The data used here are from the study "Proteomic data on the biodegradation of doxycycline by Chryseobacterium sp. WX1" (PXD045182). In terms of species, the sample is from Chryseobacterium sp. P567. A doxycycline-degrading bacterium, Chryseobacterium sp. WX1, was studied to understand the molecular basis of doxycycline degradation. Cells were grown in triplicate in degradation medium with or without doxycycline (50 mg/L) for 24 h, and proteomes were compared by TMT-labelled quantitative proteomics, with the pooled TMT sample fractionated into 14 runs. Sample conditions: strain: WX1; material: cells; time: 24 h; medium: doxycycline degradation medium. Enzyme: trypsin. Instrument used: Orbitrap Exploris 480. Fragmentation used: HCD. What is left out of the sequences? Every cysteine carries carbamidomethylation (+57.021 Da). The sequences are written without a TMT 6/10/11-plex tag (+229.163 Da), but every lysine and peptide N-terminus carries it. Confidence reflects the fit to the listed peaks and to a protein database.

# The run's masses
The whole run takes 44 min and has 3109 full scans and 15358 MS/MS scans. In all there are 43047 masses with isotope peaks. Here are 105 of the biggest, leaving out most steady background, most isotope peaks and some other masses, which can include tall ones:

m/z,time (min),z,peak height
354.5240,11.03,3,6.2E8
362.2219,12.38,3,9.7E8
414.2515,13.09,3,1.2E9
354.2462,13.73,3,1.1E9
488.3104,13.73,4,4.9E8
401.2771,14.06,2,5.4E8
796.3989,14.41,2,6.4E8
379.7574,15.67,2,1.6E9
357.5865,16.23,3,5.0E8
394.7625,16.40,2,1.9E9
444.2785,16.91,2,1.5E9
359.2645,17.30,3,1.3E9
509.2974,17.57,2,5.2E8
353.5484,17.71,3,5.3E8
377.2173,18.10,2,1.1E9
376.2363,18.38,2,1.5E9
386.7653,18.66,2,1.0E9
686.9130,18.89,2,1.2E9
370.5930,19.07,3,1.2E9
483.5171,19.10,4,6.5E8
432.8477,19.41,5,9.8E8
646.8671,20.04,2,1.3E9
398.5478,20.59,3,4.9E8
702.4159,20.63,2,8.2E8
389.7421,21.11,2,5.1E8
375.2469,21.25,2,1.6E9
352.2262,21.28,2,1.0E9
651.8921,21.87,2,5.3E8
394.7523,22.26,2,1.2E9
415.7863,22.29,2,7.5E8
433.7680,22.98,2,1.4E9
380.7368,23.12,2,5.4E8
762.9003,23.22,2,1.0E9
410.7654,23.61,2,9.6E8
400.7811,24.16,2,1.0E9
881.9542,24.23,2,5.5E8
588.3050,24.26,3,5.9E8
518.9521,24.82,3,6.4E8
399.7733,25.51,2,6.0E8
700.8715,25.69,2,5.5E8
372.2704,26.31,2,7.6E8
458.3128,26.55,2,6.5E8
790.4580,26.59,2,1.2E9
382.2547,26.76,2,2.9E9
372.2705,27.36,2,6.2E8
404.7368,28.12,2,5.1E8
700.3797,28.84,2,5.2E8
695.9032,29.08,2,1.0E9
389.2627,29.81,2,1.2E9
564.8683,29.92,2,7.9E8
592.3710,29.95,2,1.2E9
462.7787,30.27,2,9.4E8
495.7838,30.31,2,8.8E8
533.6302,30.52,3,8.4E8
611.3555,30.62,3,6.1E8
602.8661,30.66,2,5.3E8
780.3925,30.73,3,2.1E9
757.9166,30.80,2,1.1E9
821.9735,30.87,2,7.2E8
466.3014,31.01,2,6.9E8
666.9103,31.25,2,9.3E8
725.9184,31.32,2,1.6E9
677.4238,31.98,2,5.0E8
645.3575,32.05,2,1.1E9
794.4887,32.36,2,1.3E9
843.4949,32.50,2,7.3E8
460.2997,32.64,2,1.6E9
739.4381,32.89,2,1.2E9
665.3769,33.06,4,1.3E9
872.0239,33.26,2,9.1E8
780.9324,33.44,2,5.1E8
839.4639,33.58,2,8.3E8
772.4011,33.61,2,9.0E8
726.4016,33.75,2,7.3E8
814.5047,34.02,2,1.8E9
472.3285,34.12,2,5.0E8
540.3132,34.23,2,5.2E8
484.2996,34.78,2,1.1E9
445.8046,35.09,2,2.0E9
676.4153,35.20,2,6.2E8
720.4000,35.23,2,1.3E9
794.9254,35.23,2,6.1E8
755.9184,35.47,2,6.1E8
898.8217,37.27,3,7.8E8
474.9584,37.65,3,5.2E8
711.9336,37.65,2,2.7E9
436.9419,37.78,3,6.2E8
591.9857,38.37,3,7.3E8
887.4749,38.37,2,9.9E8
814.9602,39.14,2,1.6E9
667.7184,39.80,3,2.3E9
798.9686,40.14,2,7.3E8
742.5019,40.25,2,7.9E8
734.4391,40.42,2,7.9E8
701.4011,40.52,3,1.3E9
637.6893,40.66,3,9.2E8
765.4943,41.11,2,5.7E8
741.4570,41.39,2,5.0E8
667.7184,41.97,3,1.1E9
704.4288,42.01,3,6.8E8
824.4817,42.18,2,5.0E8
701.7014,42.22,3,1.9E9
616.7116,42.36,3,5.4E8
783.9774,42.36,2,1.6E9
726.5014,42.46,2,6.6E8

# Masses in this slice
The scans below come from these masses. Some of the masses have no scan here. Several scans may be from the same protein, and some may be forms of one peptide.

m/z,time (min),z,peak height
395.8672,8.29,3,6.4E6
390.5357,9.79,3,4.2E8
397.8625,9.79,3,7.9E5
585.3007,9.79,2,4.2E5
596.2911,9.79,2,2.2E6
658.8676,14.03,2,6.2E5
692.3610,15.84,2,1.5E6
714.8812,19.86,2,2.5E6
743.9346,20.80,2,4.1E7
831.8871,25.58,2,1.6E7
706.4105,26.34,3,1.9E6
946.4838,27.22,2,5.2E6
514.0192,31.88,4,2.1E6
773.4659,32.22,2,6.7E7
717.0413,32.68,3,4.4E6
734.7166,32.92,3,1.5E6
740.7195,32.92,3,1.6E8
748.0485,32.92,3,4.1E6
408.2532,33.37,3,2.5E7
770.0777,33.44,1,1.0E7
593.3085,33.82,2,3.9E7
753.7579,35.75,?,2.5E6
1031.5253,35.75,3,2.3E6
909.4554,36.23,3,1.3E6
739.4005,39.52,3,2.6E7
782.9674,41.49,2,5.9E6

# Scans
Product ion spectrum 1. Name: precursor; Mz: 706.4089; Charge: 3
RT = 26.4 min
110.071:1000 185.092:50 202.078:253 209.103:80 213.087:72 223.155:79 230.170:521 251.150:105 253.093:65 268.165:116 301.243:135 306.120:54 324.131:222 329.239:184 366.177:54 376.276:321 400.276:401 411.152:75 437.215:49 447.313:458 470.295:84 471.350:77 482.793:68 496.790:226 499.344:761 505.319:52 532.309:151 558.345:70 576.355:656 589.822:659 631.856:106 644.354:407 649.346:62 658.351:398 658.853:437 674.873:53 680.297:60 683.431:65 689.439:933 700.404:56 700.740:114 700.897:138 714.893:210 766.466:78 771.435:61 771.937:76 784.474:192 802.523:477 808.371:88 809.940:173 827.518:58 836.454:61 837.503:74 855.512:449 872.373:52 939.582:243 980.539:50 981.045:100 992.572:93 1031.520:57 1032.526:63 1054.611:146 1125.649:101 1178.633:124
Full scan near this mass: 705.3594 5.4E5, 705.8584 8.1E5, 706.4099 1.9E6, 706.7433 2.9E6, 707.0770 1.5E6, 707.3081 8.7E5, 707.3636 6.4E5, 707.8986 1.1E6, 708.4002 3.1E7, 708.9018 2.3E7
Candidates:
#1 VAVPSTAHADHLIQ[+0.9840]AK	very high
Source protein: Aconitate hydratase A (AOB46_09485, A0A0N0ZYA3, Chryseobacterium indologenes)
Explained peaks: 110.071 H immonium, 689.439 y4, 499.344 b3, 589.822 b10^2+, 576.355 y3, 230.170 cleaved tag, 802.523 y5, 447.313 y2, 855.512 b7, 658.853 b11^2+ isotope, 400.276 b2, 658.351 b11^2+, 376.276 y1, 939.582 y6, 496.790 b8^2+, 324.131 int HAD, 714.893 b12^2+, 784.474 b6, 329.239 b1, 809.940 y13^2+, 532.309 b9^2+, 1054.611 y7, 301.243 a1, 1178.633 b10, 268.165 int AVP, 700.740 p-H2O^3+ isotope, 631.856 y9^2+, 251.150 int HL, 1125.649 y8, 992.572 b8, 470.295 y6^2+, 209.103 int AH, 223.155 int HL-CO, 766.466 b6-H2O, 471.350 a3, 771.937 b13^2+ isotope, 837.503 b7-H2O, 558.345 y3-H2O, 253.093 int DH, 683.431 b5, 649.346 b11-H2O^2+, 771.435 b13^2+, 827.518 a7, 700.404 p-H2O^3+, 366.177 int DHL, 185.092 int PS, 437.215 int ADHL

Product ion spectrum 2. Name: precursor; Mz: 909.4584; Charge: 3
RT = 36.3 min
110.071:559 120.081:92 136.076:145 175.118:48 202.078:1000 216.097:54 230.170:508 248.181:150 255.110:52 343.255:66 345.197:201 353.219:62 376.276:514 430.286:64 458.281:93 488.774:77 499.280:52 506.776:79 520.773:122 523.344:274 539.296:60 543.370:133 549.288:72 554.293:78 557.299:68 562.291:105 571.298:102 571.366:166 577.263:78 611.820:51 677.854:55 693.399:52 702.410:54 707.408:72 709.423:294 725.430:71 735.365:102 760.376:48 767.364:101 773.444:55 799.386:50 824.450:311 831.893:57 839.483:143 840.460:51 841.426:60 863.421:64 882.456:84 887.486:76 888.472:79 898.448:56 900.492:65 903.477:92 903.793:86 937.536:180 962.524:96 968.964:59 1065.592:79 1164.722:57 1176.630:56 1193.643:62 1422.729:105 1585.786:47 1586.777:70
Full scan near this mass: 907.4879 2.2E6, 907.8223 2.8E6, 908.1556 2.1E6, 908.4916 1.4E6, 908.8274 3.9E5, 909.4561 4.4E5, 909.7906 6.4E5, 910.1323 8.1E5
Candidates:
#1 DIIM[+15.9949]ANHTYNDQQIDWFK	moderate
#2 DIIMANH[+15.9949]TYNDQQIDWFK	very low
Source protein: Aconitate hydratase A (AOB46_09485, A0A0N0ZYA3, Chryseobacterium indologenes)
Explained peaks (first sequence): 110.071 H immonium, 376.276 y1, 230.170 cleaved tag, 824.450 y4, 709.423 y3, 523.344 y2, 345.197 b1, 937.536 y5, 571.366 b3, 136.076 Y immonium, 839.483 b6-CH4SO, 543.370 a3, 520.773 b7^2+, 562.291 b8-H2O^2+, 1422.729 y9, 571.298 b8^2+, 767.364 b11^2+, 458.281 b2, 120.081 F immonium, 903.477 b6, 1065.592 y6, 1586.777 y10 isotope, 430.286 a2, 1193.643 y7, 1176.630 y7-NH3, 1585.786 y10

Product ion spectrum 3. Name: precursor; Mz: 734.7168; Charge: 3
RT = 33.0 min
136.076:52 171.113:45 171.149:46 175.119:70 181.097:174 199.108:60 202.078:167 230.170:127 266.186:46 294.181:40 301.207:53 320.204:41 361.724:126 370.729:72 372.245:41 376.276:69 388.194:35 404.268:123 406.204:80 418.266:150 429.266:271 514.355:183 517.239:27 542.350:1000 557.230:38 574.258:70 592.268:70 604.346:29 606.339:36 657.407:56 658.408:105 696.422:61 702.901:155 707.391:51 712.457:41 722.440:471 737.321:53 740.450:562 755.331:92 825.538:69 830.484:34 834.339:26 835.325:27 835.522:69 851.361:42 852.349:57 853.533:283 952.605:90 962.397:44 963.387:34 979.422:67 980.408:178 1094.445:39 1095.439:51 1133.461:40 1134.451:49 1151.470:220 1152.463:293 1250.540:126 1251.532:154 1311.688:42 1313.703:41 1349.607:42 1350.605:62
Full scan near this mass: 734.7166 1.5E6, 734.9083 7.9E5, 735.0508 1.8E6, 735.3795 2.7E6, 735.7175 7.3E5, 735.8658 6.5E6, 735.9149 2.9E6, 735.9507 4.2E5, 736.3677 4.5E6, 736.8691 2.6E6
Candidates: unknown

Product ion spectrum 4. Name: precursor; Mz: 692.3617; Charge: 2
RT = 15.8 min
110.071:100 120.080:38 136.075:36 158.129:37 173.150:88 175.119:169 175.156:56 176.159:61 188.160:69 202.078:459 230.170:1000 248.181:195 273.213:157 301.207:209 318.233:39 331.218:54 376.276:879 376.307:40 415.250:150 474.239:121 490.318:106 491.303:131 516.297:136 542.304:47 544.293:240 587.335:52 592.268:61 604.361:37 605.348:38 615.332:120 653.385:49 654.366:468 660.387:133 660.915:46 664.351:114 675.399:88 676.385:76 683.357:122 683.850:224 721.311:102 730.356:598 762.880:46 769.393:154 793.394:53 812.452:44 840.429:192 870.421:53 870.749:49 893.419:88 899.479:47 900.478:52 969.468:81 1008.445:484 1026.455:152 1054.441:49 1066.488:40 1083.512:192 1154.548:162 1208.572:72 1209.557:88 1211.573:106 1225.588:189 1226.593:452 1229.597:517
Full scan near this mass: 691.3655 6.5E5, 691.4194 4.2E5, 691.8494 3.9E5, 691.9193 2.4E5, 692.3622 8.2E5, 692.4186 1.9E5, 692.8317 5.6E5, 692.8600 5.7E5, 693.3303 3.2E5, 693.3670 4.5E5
Candidates:
#1 ANEADYDK	very high
Source protein: Aconitate hydratase A (AOB46_09485, A0A0N0ZYA3, Chryseobacterium indologenes)
Explained peaks: 230.170 cleaved tag, 376.276 y1, 730.356 b5, 1008.445 b7, 654.366 y3, 544.293 b3, 683.850 p-NH3^2+, 301.207 b1, 840.429 y5, 1083.512 y7, 273.213 a1, 769.393 y4, 415.250 b2, 516.297 a3, 491.303 y2, 683.357 p-H2O^2+, 615.332 b4, 893.419 b6, 969.468 y6, 587.335 a4, 1066.488 y7-NH3, 136.075 Y immonium

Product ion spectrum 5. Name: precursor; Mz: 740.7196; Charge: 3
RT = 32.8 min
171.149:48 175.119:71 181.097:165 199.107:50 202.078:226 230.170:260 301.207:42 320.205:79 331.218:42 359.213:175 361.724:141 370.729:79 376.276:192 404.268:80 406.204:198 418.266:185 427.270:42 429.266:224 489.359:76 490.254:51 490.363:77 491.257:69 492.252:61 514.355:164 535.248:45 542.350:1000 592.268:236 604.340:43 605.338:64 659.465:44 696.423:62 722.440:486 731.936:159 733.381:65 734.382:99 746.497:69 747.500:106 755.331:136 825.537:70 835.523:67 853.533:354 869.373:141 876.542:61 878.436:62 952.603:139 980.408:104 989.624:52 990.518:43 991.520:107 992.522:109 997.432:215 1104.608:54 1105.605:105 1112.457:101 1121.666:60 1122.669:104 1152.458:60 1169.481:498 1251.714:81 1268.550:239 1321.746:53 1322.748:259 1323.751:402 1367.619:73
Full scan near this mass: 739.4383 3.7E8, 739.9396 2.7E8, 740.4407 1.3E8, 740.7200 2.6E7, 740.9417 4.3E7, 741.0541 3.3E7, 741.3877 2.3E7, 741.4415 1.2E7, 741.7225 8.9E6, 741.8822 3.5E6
Candidates:
#1 AAGIPTIVVGDQNYGEGSSR	very high
Source protein: Aconitate hydratase A (AOB46_09485, A0A0N0ZYA3, Chryseobacterium indologenes)
Explained peaks: 542.350 b4, 1169.481 y11, 722.440 b6-H2O, 853.533 b7, 230.170 cleaved tag, 1268.550 y12, 592.268 y6, 429.266 b3, 997.432 y9, 406.204 y4, 181.097 int PT-H2O, 514.355 a4, 869.373 y8, 952.603 b8, 755.331 y7, 980.408 y9-NH3, 1112.457 y10, 1367.619 y13, 175.119 y1, 825.537 a7, 835.523 b7-H2O, 1152.458 y11-NH3, 199.107 int PT, 535.248 y5, 301.207 b1

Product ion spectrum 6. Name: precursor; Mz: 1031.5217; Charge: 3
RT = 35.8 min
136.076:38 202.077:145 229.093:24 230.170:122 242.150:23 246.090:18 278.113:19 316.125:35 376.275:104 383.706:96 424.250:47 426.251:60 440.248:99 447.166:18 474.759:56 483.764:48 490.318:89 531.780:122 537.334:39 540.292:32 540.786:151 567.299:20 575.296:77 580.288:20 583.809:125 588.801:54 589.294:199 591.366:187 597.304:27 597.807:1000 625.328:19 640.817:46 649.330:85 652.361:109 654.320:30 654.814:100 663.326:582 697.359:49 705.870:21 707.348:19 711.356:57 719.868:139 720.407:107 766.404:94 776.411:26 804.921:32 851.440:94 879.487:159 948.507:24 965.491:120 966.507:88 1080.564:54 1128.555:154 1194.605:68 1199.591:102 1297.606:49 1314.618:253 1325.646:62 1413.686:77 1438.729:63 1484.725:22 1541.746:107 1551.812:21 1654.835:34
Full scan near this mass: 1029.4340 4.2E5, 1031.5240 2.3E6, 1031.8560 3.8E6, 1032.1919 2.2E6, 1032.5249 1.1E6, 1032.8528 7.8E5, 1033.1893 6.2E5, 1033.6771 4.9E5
Candidates:
#1 GHLDNISNNMLIGAVN[+0.9840]AYNMETNK	very high
Source protein: Aconitate hydratase A (AOB46_09485, A0A0N0ZYA3, Chryseobacterium indologenes)
Explained peaks: 597.807 b9^2+, 663.326 b10^2+, 1314.618 y9, 589.294 b9-NH3^2+, 591.366 y3, 879.487 b6, 1128.555 y7, 540.786 b8^2+, 719.868 b11^2+, 230.170 cleaved tag, 531.780 b8-H2O^2+, 965.491 y6, 652.361 b4, 1541.746 y12, 720.407 y4, 376.275 y1, 1199.591 y8, 654.814 b10-NH3^2+, 440.248 b6^2+, 383.706 b5^2+, 766.404 b5, 490.318 y2, 1413.686 y10, 1194.605 b9, 1438.729 b11, 1325.646 b10, 711.356 b11-NH3^2+, 474.759 b7-H2O^2+, 1080.564 b8, 588.801 b9-H2O^2+, 483.764 b7^2+, 424.250 b2, 537.334 b3, 136.076 Y immonium, 316.125 int SNN, 1654.835 y13, 804.921 b13^2+, 654.320 b10-H2O^2+, 776.411 b12^2+, 948.507 b7-H2O, 229.093 int NN, 242.150 int IGA, 1484.725 y11, 1551.812 b12, 707.348 y10^2+, 278.113 int YN, 447.166 int SNNM, 246.090 int NM

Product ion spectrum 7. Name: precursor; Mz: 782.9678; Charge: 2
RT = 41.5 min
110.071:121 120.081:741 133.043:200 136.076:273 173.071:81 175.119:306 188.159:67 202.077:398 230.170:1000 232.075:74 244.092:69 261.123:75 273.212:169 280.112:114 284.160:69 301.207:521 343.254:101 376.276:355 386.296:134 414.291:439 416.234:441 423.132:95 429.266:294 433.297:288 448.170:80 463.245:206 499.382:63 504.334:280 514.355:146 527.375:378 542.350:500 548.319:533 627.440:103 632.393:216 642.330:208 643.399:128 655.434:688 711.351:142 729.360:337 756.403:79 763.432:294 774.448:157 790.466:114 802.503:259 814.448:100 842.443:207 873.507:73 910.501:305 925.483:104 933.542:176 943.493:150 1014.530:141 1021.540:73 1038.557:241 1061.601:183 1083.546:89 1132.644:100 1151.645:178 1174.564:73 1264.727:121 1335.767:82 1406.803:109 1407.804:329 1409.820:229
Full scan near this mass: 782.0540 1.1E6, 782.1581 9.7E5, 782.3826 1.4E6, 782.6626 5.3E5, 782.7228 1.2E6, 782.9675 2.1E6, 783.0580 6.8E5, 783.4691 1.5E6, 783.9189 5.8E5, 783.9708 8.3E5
Candidates:
#1 ALLQFMQAGK	very high
Source protein: Aconitate hydratase A (AOB46_09485, A0A0N0ZYA3, Chryseobacterium indologenes)
Explained peaks: 230.170 cleaved tag, 120.081 F immonium, 655.434 b4, 301.207 b1, 414.291 b2, 527.375 b3, 376.276 y1, 910.501 y6, 763.432 y5, 433.297 y2, 504.334 y3, 802.503 b5, 1038.557 y7, 632.393 y4, 1061.601 b7, 1151.645 y8, 933.542 b6, 273.212 a1, 774.448 p-NH3^2+, 386.296 a2, 1264.727 y9, 627.440 a4, 1132.644 b8, 1021.540 y7-NH3, 499.382 a3

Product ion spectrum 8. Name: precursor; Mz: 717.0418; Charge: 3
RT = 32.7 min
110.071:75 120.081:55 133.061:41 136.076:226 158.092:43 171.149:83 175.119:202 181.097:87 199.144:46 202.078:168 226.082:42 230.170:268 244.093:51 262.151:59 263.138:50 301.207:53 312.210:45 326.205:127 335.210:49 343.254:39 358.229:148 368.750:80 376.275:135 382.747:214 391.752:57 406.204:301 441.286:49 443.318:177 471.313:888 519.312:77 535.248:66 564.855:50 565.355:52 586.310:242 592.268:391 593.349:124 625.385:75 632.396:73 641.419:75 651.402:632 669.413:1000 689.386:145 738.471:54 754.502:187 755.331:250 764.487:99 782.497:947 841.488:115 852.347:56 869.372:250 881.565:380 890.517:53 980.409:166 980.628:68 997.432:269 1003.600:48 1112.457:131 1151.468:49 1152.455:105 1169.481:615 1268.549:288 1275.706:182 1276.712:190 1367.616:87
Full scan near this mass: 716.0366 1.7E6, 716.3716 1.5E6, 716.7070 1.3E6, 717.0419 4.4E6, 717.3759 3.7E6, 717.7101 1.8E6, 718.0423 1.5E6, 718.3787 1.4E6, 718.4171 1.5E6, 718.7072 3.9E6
Compared with scan 5, the neutral mass is about 71.03 Da lighter. Recurring here: that scan's y6, y7, y8, y9, y10, y11, y12 and y13. Moved by the same mass: scan 5's b3 to 358.229 (b2 here), b4 to 471.313 (b3 here), b7 to 782.497 (b6 here), b8 to 881.565 (b7 here).
Candidates:
#1 AGIPTIVVGDQNYGEGSSR	very high
Source protein: Aconitate hydratase A (AOB46_09485, A0A0N0ZYA3, Chryseobacterium indologenes)
Explained peaks: 669.413 b5, 782.497 b6, 471.313 b3, 651.402 b5-H2O, 1169.481 y11, 592.268 y6, 881.565 b7, 406.204 y4, 1268.549 y12, 997.432 y9, 230.170 cleaved tag, 755.331 y7, 869.372 y8, 136.076 Y immonium, 175.119 y1, 754.502 a6, 443.318 a3, 980.409 y9-NH3, 358.229 b2, 1112.457 y10, 1152.455 y11-NH3, 764.487 b6-H2O, 1367.616 y13, 171.149 int VV-CO, 641.419 a5, 980.628 b8, 535.248 y5, 262.151 y2, 852.347 y8-NH3, 301.207 b1, 244.093 int DQ, 1151.468 y11-H2O, 199.144 int VV, 158.092 y1-NH3

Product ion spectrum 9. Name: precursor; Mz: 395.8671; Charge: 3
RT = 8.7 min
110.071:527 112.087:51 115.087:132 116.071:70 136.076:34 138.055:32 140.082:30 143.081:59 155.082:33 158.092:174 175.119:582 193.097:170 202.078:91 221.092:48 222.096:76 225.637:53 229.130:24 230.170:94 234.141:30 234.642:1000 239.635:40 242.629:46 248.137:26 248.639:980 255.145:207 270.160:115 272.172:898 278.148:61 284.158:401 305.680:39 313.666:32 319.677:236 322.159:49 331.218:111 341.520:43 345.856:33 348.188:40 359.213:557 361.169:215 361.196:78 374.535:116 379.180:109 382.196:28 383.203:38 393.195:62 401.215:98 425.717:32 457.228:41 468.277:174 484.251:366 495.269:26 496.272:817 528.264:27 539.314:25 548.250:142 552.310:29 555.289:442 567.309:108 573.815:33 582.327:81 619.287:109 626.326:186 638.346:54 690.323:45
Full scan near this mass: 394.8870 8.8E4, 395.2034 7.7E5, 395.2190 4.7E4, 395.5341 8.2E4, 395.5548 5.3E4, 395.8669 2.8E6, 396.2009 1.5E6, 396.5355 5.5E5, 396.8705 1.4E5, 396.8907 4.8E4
Candidates:
#1 EHAAM[+15.9949]EPR	very high
Source protein: Aconitate hydratase A (AOB46_09485, A0A0N0ZYA3, Chryseobacterium indologenes)
Explained peaks: 248.639 b2^2+, 272.172 y2, 496.272 b2, 175.119 y1, 359.213 b1, 110.071 H immonium, 555.289 y5-CH4SO, 284.158 b3^2+, 484.251 y4-CH4SO, 319.677 b4^2+, 255.145 y2-NH3, 626.326 y6-CH4SO, 468.277 a2, 158.092 y1-NH3, 548.250 y4, 115.087 int AA-CO, 374.535 p-CH4SO^3+, 331.218 a1, 619.287 y5, 567.309 b3, 401.215 y3, 230.170 cleaved tag, 393.195 b5^2+, 143.081 int AA, 638.346 b4, 112.087 R-NH3 immonium, 690.323 y6, 239.635 b2-H2O^2+, 383.203 y3-H2O, 539.314 a3

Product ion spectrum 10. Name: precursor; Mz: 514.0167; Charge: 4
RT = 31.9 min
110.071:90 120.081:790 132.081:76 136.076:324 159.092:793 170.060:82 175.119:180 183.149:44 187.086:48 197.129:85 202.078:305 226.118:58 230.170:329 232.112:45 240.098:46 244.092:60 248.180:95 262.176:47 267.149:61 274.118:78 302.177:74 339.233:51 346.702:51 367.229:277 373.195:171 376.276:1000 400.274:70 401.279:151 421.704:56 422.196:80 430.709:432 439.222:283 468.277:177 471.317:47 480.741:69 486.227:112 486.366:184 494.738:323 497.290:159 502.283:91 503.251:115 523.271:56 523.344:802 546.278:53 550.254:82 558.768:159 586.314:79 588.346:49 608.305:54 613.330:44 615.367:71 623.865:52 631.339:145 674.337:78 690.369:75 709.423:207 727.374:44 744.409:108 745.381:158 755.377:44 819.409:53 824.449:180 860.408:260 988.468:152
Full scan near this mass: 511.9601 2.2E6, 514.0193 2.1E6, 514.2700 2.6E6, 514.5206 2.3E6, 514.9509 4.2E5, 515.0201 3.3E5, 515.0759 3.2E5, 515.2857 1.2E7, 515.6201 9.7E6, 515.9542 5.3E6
Candidates:
#1 HTYNDQQIDWFK	very high
Source protein: Aconitate hydratase A (AOB46_09485, A0A0N0ZYA3, Chryseobacterium indologenes)
Explained peaks: 376.276 y1, 523.344 y2, 159.092 W immonium, 120.081 F immonium, 430.709 b5^2+, 230.170 cleaved tag, 136.076 Y immonium, 494.738 b6^2+, 367.229 b1, 860.408 b5, 709.423 y3, 824.449 y4, 468.277 b2, 373.195 b4^2+, 558.768 b7^2+, 745.381 b4, 988.468 b6, 631.339 b3, 486.227 b6-NH3^2+, 110.071 H immonium, 550.254 b7-NH3^2+, 422.196 b5-NH3^2+, 244.092 int DQ, 421.704 b5-H2O^2+, 346.702 y3-NH3^2+, 339.233 a1, 262.176 y2^2+, 613.330 b3-H2O, 727.374 b4-H2O

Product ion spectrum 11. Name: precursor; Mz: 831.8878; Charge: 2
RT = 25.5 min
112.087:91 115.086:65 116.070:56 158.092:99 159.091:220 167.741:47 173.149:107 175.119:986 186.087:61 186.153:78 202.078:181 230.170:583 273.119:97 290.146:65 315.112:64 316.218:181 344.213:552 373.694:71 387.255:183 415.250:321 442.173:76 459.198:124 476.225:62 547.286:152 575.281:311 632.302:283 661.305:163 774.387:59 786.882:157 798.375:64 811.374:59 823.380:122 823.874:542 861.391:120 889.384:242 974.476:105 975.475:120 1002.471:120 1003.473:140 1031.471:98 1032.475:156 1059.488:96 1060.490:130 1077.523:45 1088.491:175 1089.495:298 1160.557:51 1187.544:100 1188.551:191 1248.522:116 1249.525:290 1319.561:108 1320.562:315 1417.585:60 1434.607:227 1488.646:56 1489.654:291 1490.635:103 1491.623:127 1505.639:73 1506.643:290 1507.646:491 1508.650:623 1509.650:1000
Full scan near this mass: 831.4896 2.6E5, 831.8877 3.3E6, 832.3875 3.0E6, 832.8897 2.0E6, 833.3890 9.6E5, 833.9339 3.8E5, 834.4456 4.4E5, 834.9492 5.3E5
Candidates:
#1 NACGPCIGQWDR	very high
Source protein: Aconitate hydratase A (AOB46_09485, A0A0N0ZYA3, Chryseobacterium indologenes)
Explained peaks: 175.119 y1, 230.170 cleaved tag, 344.213 b1, 415.250 b2, 575.281 b3, 632.302 b4, 889.384 b6, 159.091 W immonium, 387.255 a2, 316.218 a1, 1088.491 y9, 661.305 y5, 547.286 a3, 1003.473 b7 isotope, 459.198 y3-NH3, 823.380 p-NH3^2+, 1002.471 b7, 975.475 a7 isotope, 861.391 a6, 1248.522 y10, 1319.561 y11, 974.476 a7, 1187.544 b9, 158.092 y1-NH3, 1031.471 y8, 273.119 y2-NH3, 1059.488 b8, 112.087 R-NH3 immonium, 290.146 y2, 315.112 int CGP, 476.225 y3, 186.087 int GQ, 774.387 y6, 1488.646 b11

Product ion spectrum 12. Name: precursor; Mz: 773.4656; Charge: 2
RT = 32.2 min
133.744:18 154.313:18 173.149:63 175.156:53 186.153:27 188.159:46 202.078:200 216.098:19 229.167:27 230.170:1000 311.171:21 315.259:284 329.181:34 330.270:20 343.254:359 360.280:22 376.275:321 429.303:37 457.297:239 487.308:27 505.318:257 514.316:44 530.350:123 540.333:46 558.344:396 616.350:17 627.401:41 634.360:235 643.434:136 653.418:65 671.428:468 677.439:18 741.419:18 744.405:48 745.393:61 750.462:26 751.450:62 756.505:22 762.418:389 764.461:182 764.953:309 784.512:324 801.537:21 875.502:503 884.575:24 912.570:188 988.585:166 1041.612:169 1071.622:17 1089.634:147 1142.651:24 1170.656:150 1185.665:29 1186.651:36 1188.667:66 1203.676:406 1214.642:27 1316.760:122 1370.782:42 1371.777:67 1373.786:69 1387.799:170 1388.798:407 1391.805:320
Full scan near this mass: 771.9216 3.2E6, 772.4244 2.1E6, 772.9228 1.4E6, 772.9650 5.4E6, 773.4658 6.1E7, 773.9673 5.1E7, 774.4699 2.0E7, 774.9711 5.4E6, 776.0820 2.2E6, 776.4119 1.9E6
Candidates:
#1 INTIIQEEK	very high
Source protein: PorT family protein (EU348_13540, A0A411DPB4, Chryseobacterium indologenes)
Explained peaks: 230.170 cleaved tag, 875.502 y5, 671.428 b4, 1203.676 y8, 558.344 b3, 762.418 y4, 343.254 b1, 784.512 b5, 376.275 y1, 764.953 p-NH3^2+, 315.259 a1, 505.318 y2, 457.297 b2, 634.360 y3, 912.570 b6, 764.461 p-H2O^2+, 1041.612 b7, 988.585 y6, 1170.656 b8, 1089.634 y7, 643.434 a4, 530.350 a3, 653.418 b4-H2O, 745.393 y4-NH3, 744.405 y4-H2O, 540.333 b3-H2O, 429.303 a2, 1186.651 y8-NH3, 329.181 int NTI, 1185.665 y8-H2O, 487.308 y2-H2O, 884.575 a6, 311.171 int NTI-H2O, 216.098 int NT, 616.350 y3-H2O, 1071.622 y7-H2O

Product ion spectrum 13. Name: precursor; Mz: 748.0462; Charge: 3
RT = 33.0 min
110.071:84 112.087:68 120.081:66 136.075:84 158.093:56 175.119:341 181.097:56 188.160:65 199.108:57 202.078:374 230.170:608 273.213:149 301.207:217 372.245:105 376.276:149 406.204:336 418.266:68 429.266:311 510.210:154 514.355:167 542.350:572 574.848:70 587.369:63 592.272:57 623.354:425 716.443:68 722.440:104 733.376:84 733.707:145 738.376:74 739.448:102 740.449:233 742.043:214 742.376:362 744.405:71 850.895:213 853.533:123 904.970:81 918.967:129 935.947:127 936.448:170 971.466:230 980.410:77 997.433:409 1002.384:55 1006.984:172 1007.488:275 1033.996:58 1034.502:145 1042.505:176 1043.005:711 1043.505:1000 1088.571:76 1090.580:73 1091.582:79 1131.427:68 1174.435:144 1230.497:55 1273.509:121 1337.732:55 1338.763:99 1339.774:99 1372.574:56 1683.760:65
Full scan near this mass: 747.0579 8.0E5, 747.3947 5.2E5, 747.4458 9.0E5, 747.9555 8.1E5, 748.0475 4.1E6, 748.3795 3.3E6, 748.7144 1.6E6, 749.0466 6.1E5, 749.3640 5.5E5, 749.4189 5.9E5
Relative to scan 5, this peptide measures about 21.98 Da heavier. Recurring here: that scan's b1, b3, b4, b7, y1, y4, y6 and y9.
Candidates:
#1 AAGIPTIVVGDQNYGEGSSR with a sodium ion in place of a proton (+21.982 Da); the site is not settled	high
Source protein: Aconitate hydratase A (AOB46_09485, A0A0N0ZYA3, Chryseobacterium indologenes)
Explained peaks: 230.170 cleaved tag, 542.350 b4, 997.433 y9, 742.376 p-NH3^3+, 175.119 y1, 406.204 y4, 429.266 b3, 740.449 b6, 971.466 y19^2+, 301.207 b1, 742.043 p-H2O^3+, 850.895 y16^2+, 936.448 y18^2+ isotope, 514.355 a4, 273.213 a1, 1174.435 y11-NH3, 935.947 y18^2+, 853.533 b7, 1273.509 y12-NH3, 372.245 b2, 722.440 b6-H2O, 136.075 Y immonium, 980.410 y9-NH3, 112.087 R-NH3 immonium, 1683.760 y16-NH3, 199.108 int PT, 592.272 y6, 158.093 y1-NH3, 181.097 int PT-H2O, 1372.574 y13-NH3

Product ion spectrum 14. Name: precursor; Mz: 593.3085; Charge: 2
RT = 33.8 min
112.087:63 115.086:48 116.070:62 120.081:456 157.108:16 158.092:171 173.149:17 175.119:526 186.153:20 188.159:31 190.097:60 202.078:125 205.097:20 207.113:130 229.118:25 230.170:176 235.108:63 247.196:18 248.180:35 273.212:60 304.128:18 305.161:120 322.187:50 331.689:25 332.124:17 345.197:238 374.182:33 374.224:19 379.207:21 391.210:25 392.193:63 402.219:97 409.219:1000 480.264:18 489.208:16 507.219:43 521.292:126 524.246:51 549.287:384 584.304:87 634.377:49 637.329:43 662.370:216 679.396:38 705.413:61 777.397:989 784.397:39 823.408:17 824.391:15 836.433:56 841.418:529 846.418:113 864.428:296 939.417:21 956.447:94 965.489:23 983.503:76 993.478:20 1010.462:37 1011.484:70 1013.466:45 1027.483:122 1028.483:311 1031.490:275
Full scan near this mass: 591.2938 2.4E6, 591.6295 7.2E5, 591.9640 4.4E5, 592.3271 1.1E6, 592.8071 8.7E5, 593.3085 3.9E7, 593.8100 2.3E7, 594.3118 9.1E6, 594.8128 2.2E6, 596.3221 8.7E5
Candidates:
#1 DGFLDSFR	very high
Source protein: Aconitate hydratase A (AOB46_09485, A0A0N0ZYA3, Chryseobacterium indologenes) (or a close relative)
Explained peaks: 409.219 y3, 777.397 b5, 841.418 y7, 175.119 y1, 120.081 F immonium, 549.287 b3, 864.428 b6, 345.197 b1, 662.370 b4, 230.170 cleaved tag, 158.092 y1-NH3, 207.113 int SF-CO, 521.292 a3, 305.161 y2-NH3, 846.418 b6-H2O, 402.219 b2, 584.304 p-H2O^2+, 112.087 R-NH3 immonium, 392.193 y3-NH3, 235.108 int SF, 836.433 a6, 524.246 y4, 322.187 y2, 634.377 a4, 637.329 y5, 507.219 y4-NH3, 784.397 y6, 229.118 int LD, 391.210 y3-H2O, 205.097 int GF, 993.478 b7-H2O, 374.224 a2, 823.408 y7-H2O, 157.108 y1-H2O, 824.391 y7-NH3

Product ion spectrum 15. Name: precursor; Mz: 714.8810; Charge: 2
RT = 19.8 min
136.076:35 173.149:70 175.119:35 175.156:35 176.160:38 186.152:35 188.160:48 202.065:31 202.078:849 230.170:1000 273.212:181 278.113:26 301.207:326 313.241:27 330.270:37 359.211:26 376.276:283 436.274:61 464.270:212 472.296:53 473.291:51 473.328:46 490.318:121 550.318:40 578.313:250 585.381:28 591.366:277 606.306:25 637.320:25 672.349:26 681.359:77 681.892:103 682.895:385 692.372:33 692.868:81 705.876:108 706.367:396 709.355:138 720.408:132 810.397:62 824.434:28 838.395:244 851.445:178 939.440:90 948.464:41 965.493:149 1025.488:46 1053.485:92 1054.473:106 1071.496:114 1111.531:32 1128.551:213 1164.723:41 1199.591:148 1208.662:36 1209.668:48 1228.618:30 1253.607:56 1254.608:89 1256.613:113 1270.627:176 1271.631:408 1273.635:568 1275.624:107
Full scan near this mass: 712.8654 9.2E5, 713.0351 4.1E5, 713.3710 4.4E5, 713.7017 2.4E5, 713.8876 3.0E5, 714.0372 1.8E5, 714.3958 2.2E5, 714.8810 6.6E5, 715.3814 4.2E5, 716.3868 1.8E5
Against scan 6, this peptide measures about 1663.80 Da lighter. Recurring here: that scan's y1, y2, y3, y4, y6 and y7.
Candidates:
#1 AYNMETNK	very high
Source protein: Aconitate hydratase A (AOB46_09485, A0A0N0ZYA3, Chryseobacterium indologenes)
Explained peaks: 230.170 cleaved tag, 706.367 p-NH3^2+, 301.207 b1, 376.276 y1, 591.366 y3, 578.313 b3, 838.395 b5, 1128.551 y7, 464.270 b2, 273.212 a1, 851.445 y5, 965.493 y6, 709.355 b4, 720.408 y4, 490.318 y2, 705.876 p-H2O^2+, 1053.485 b7, 939.440 b6, 681.359 a4, 810.397 a5, 436.274 a2, 473.291 y2-NH3, 1025.488 a7, 948.464 y6-NH3, 550.318 a3, 136.076 Y immonium, 1111.531 y7-NH3, 278.113 int YN

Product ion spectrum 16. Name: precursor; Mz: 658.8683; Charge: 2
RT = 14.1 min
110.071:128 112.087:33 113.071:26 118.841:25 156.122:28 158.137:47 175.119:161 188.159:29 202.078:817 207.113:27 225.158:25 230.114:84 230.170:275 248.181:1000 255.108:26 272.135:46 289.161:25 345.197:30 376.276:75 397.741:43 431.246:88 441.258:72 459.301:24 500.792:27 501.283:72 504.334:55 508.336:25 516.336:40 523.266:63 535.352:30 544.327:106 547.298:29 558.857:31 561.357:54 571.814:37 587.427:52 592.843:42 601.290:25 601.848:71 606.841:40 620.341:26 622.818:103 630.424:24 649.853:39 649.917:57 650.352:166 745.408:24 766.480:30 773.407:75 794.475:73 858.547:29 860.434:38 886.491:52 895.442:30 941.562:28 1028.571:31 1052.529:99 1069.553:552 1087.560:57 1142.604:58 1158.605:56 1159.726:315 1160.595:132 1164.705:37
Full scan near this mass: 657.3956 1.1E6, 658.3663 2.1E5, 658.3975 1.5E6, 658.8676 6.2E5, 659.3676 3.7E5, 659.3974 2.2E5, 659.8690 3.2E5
Candidates:
#1 NSIIHSFNR	high
Source protein: Aconitate hydratase A (AOB46_09485, A0A0N0ZYA3, Chryseobacterium indologenes)
Explained peaks: 230.170 cleaved tag, 650.352 p-NH3^2+, 175.119 y1, 110.071 H immonium, 544.327 b3, 431.246 b2, 773.407 y6, 794.475 b5, 441.258 b6^2+, 523.266 y4, 1142.604 b8, 886.491 y7, 272.135 y2-NH3, 397.741 b5^2+, 516.336 a3, 649.853 p-H2O^2+, 571.814 b8^2+, 112.087 R-NH3 immonium, 1028.571 b7, 766.480 a5, 289.161 y2

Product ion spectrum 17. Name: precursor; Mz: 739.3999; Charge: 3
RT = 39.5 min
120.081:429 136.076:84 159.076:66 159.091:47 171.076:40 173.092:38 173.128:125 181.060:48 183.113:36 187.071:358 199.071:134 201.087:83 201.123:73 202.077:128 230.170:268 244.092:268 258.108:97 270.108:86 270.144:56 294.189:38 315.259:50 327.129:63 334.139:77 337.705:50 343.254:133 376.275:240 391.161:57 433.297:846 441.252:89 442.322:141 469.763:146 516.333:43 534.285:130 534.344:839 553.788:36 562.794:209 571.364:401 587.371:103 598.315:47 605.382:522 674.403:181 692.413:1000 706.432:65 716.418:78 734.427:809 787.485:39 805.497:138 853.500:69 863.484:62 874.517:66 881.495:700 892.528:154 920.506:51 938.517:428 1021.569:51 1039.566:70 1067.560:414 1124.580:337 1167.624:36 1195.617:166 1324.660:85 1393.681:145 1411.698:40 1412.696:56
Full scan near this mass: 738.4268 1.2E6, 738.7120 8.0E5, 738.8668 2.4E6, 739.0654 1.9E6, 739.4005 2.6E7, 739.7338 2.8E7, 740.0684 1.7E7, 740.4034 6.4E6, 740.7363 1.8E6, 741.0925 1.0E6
Candidates:
#1 IVEYFGEGAESLSATGK	very high
Source protein: Aconitate hydratase A (AOB46_09485, A0A0N0ZYA3, Chryseobacterium indologenes)
Explained peaks: 692.413 y5, 433.297 y2, 534.344 y3, 734.427 b4, 881.495 b5, 605.382 y4, 120.081 F immonium, 938.517 b6, 1067.560 b7, 571.364 b3, 187.071 int GE, 1124.580 b8, 230.170 cleaved tag, 244.092 int GEG, 376.275 y1, 674.403 y5-H2O, 1195.617 b9, 892.528 y7, 1393.681 b11-H2O, 442.322 b2, 805.497 y6, 343.254 b1, 173.128 int SL-CO, 587.371 y4-H2O, 258.108 int EGA, 1324.660 b10, 136.076 Y immonium, 201.087 int AE, 716.418 b4-H2O, 334.139 int FGE, 201.123 int SL, 1039.566 a7, 853.500 a5, 159.076 int SA, 874.517 y7-H2O, 706.432 a4, 863.484 b5-H2O, 391.161 int FGEG, 1412.696 b11 isotope, 920.506 b6-H2O, 1021.569 y8, 337.705 y5-H2O^2+, 315.259 a1, 516.333 y3-H2O, 1411.698 b11, 787.485 y6-H2O, 294.189 y4-H2O^2+, 173.092 int AT, 183.113 int SL-H2O, 1167.624 a9

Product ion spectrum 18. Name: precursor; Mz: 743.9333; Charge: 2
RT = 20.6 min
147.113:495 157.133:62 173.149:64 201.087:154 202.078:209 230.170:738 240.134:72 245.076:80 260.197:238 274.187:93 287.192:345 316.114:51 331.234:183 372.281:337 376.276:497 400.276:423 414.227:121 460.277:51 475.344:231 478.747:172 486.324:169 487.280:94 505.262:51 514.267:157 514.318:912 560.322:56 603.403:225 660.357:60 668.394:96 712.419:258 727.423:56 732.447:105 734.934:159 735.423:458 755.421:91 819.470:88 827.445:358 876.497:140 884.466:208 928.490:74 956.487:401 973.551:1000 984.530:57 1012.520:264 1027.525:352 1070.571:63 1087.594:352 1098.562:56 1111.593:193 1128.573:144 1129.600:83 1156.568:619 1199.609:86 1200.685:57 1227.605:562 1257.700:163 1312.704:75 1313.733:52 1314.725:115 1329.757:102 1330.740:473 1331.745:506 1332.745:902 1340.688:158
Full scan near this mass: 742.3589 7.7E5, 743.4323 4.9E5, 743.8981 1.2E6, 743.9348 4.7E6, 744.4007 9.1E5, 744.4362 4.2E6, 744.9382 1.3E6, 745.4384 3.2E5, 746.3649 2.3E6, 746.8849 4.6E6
Candidates:
#1 GINPGSEQVK	very high
Source protein: Aconitate hydratase A (AOB46_09485, A0A0N0ZYA3, Chryseobacterium indologenes)
Explained peaks: 973.551 y7, 514.318 b3, 230.170 cleaved tag, 376.276 y1, 735.423 p-NH3^2+, 400.276 b2, 1087.594 y8, 287.192 b1, 372.281 a2, 1012.520 b8, 475.344 y2, 603.403 y3, 884.466 b7, 1111.593 b9, 486.324 a3, 734.934 p-H2O^2+, 876.497 y6, 732.447 y4, 668.394 b5, 487.280 y7^2+, 755.421 b6, 819.470 y5, 1070.571 y8-NH3, 984.530 a8, 1200.685 y9

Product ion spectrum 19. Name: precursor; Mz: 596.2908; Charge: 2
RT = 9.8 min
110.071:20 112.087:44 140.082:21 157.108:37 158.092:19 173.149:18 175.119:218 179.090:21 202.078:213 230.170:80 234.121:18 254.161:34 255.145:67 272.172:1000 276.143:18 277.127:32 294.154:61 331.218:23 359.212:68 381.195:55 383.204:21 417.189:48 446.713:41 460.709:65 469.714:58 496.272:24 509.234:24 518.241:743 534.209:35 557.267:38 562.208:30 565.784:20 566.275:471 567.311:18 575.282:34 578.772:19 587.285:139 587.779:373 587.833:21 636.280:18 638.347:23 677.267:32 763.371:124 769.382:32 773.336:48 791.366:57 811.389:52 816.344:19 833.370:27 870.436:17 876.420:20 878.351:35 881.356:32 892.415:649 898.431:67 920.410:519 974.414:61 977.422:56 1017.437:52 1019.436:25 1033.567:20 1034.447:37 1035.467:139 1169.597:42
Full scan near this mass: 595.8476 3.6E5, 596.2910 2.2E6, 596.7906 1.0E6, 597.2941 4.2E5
Against scan 9, this peptide measures about 5.99 Da heavier. The peaks in common include that scan's b1, b2, b3, b4, y1 and y2.
Candidates:
#1 EHAAMEPR + a sodium ion in place of a proton (+21.982 Da) (site open)	high
Source protein: Aconitate hydratase A (AOB46_09485, A0A0N0ZYA3, Chryseobacterium indologenes)
Explained peaks: 272.172 y2, 892.415 a6, 920.410 b6, 587.779 p-NH3^2+, 175.119 y1, 587.285 p-H2O^2+, 230.170 cleaved tag, 359.212 b1, 255.145 y2-NH3, 460.709 b6^2+, 417.189 y7^2+, 112.087 R-NH3 immonium, 157.108 y1-H2O, 254.161 y2-H2O, 769.382 b5, 833.370 y7, 496.272 b2, 509.234 b7^2+, 638.347 b4, 331.218 a1, 110.071 H immonium, 816.344 y7-NH3, 158.092 y1-NH3, 567.311 b3

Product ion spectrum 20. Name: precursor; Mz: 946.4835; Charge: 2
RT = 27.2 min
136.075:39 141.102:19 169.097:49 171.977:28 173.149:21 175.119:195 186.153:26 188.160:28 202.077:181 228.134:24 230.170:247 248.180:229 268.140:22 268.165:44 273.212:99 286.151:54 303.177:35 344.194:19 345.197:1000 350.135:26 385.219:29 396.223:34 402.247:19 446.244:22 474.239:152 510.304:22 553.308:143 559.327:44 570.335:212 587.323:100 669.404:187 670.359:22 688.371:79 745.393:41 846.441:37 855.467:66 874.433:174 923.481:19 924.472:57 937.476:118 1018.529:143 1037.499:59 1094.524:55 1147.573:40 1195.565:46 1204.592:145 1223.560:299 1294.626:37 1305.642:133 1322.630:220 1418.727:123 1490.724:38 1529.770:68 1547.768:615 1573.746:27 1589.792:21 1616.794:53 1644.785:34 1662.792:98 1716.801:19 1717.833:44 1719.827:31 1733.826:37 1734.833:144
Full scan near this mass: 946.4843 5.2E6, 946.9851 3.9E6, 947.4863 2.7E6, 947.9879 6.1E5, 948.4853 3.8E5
Candidates:
#1 N[+0.9840]Q[+0.9840]LTGEYGEVPAVQR	very high
Source protein: a variant or close relative of Aconitate hydratase A (AOB46_09485, A0A0N0ZYA3, Chryseobacterium indologenes)
Explained peaks: 345.197 b1, 1547.768 y14, 1223.560 b9, 230.170 cleaved tag, 1322.630 b10, 570.335 y5, 175.119 y1, 669.404 y6, 874.433 b6, 474.239 b2, 1204.592 y11, 553.308 y5-NH3, 1018.529 y9, 1305.642 y12, 1418.727 y13, 937.476 p-H2O^2+, 587.323 b3, 688.371 b4, 1529.770 y14-H2O, 855.467 y8, 1037.499 b7, 1094.524 b8, 286.151 y2-NH3, 169.097 int PA, 1195.565 a9, 1717.833 b14, 559.327 a3, 268.165 int VPA, 745.393 b5, 1147.573 y10, 136.075 Y immonium, 1490.724 b12, 846.441 a6, 303.177 y2, 396.223 int PAVQ, 385.219 y3-NH3, 350.135 int GEY, 228.134 int VQ, 670.359 b4-H2O, 446.244 a2, 1589.792 b13, 141.102 int PA-CO, 402.247 y3

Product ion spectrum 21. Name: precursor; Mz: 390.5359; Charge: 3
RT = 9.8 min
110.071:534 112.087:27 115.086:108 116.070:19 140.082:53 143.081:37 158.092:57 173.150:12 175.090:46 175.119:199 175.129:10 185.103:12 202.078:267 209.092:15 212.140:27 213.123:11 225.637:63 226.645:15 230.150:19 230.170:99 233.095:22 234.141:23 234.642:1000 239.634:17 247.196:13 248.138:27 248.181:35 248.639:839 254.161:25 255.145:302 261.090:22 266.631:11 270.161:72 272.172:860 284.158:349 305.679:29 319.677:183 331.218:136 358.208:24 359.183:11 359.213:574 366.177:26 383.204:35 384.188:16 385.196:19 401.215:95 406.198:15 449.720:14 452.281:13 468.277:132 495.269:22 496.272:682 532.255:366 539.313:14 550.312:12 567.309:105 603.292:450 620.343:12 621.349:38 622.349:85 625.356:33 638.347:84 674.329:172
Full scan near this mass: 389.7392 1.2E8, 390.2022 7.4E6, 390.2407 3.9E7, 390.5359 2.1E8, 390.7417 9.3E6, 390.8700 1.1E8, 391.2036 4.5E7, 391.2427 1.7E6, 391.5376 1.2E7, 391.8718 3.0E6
Relative to scan 9, the neutral mass is about 15.99 Da lighter. Recurring here: scan 9's b2^2+, b3, b3^2+, b4, b4^2+, y1, y2 and y3. Moved by the same mass, divided by the ion's charge: scan 9's b5^2+ to 385.196, y4 to 532.255, y5 to 603.292, y6 to 674.329.
Candidates:
#1 EHAAMEPR	very high
Source protein: Aconitate hydratase A (AOB46_09485, A0A0N0ZYA3, Chryseobacterium indologenes)
Explained peaks: 272.172 y2, 248.639 b2^2+, 496.272 b2, 359.213 b1, 110.071 H immonium, 603.292 y5, 532.255 y4, 284.158 b3^2+, 255.145 y2-NH3, 175.119 y1, 319.677 b4^2+, 674.329 y6, 331.218 a1, 468.277 a2, 115.086 int AA-CO, 567.309 b3, 230.170 cleaved tag, 401.215 y3, 638.347 b4, 158.092 y1-NH3, 143.081 int AA, 383.204 y3-H2O, 112.087 R-NH3 immonium, 254.161 y2-H2O, 261.090 int ME, 233.095 int ME-CO, 385.196 b5^2+, 239.634 b2-H2O^2+, 384.188 y3-NH3, 406.198 y7^2+, 449.720 b6^2+, 539.313 a3, 266.631 y4^2+

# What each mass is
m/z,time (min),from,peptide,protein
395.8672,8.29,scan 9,EHAAM[+15.9949]EPR,Aconitate hydratase A (A0A0N0ZYA3)
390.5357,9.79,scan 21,EHAAMEPR,Aconitate hydratase A (A0A0N0ZYA3)
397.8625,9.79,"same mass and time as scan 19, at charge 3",EHAAMEPR + a sodium ion in place of a proton (+21.982 Da) (site open),Aconitate hydratase A (A0A0N0ZYA3)
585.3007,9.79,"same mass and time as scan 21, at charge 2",EHAAMEPR,Aconitate hydratase A (A0A0N0ZYA3)
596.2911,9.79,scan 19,EHAAMEPR + a sodium ion in place of a proton (+21.982 Da) (site open),Aconitate hydratase A (A0A0N0ZYA3)
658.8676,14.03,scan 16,NSIIHSFNR,Aconitate hydratase A (A0A0N0ZYA3)
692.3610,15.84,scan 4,ANEADYDK,Aconitate hydratase A (A0A0N0ZYA3)
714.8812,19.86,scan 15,AYNMETNK,Aconitate hydratase A (A0A0N0ZYA3)
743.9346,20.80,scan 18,GINPGSEQVK,Aconitate hydratase A (A0A0N0ZYA3)
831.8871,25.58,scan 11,NACGPCIGQWDR,Aconitate hydratase A (A0A0N0ZYA3)
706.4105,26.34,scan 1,VAVPSTAHADHLIQ[+0.9840]AK,Aconitate hydratase A (A0A0N0ZYA3)
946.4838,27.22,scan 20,N[+0.9840]Q[+0.9840]LTGEYGEVPAVQR,a variant or close relative of Aconitate hydratase A (A0A0N0ZYA3)
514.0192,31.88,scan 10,HTYNDQQIDWFK,Aconitate hydratase A (A0A0N0ZYA3)
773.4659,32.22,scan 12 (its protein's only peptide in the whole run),INTIIQEEK,PorT family protein (A0A411DPB4) (rests on one peptide)
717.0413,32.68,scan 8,AGIPTIVVGDQNYGEGSSR,Aconitate hydratase A (A0A0N0ZYA3)
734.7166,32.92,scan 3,unlabelled,-
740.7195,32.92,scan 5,AAGIPTIVVGDQNYGEGSSR,Aconitate hydratase A (A0A0N0ZYA3)
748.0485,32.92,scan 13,AAGIPTIVVGDQNYGEGSSR + a sodium ion in place of a proton (+21.982 Da) (site open),Aconitate hydratase A (A0A0N0ZYA3)
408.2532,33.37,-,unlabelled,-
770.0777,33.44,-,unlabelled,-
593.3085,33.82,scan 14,DGFLDSFR,Aconitate hydratase A (A0A0N0ZYA3) (or a close relative)
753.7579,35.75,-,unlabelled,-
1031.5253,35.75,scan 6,GHLDNISNNMLIGAVN[+0.9840]AYNMETNK,Aconitate hydratase A (A0A0N0ZYA3)
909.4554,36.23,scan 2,DIIM[+15.9949]ANHTYNDQQIDWFK (site uncertain),Aconitate hydratase A (A0A0N0ZYA3)
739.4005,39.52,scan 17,IVEYFGEGAESLSATGK,Aconitate hydratase A (A0A0N0ZYA3)
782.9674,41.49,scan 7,ALLQFMQAGK,Aconitate hydratase A (A0A0N0ZYA3)

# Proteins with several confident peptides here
- Scans 1, 2, 4, 5, 6, 7, 8, 9, 10, 11, 13, 14, 15, 16, 17, 18, 19, 20 and 21: 16 peptides of Aconitate hydratase A (AOB46_09485, A0A0N0ZYA3, Chryseobacterium indologenes) or of its close relatives.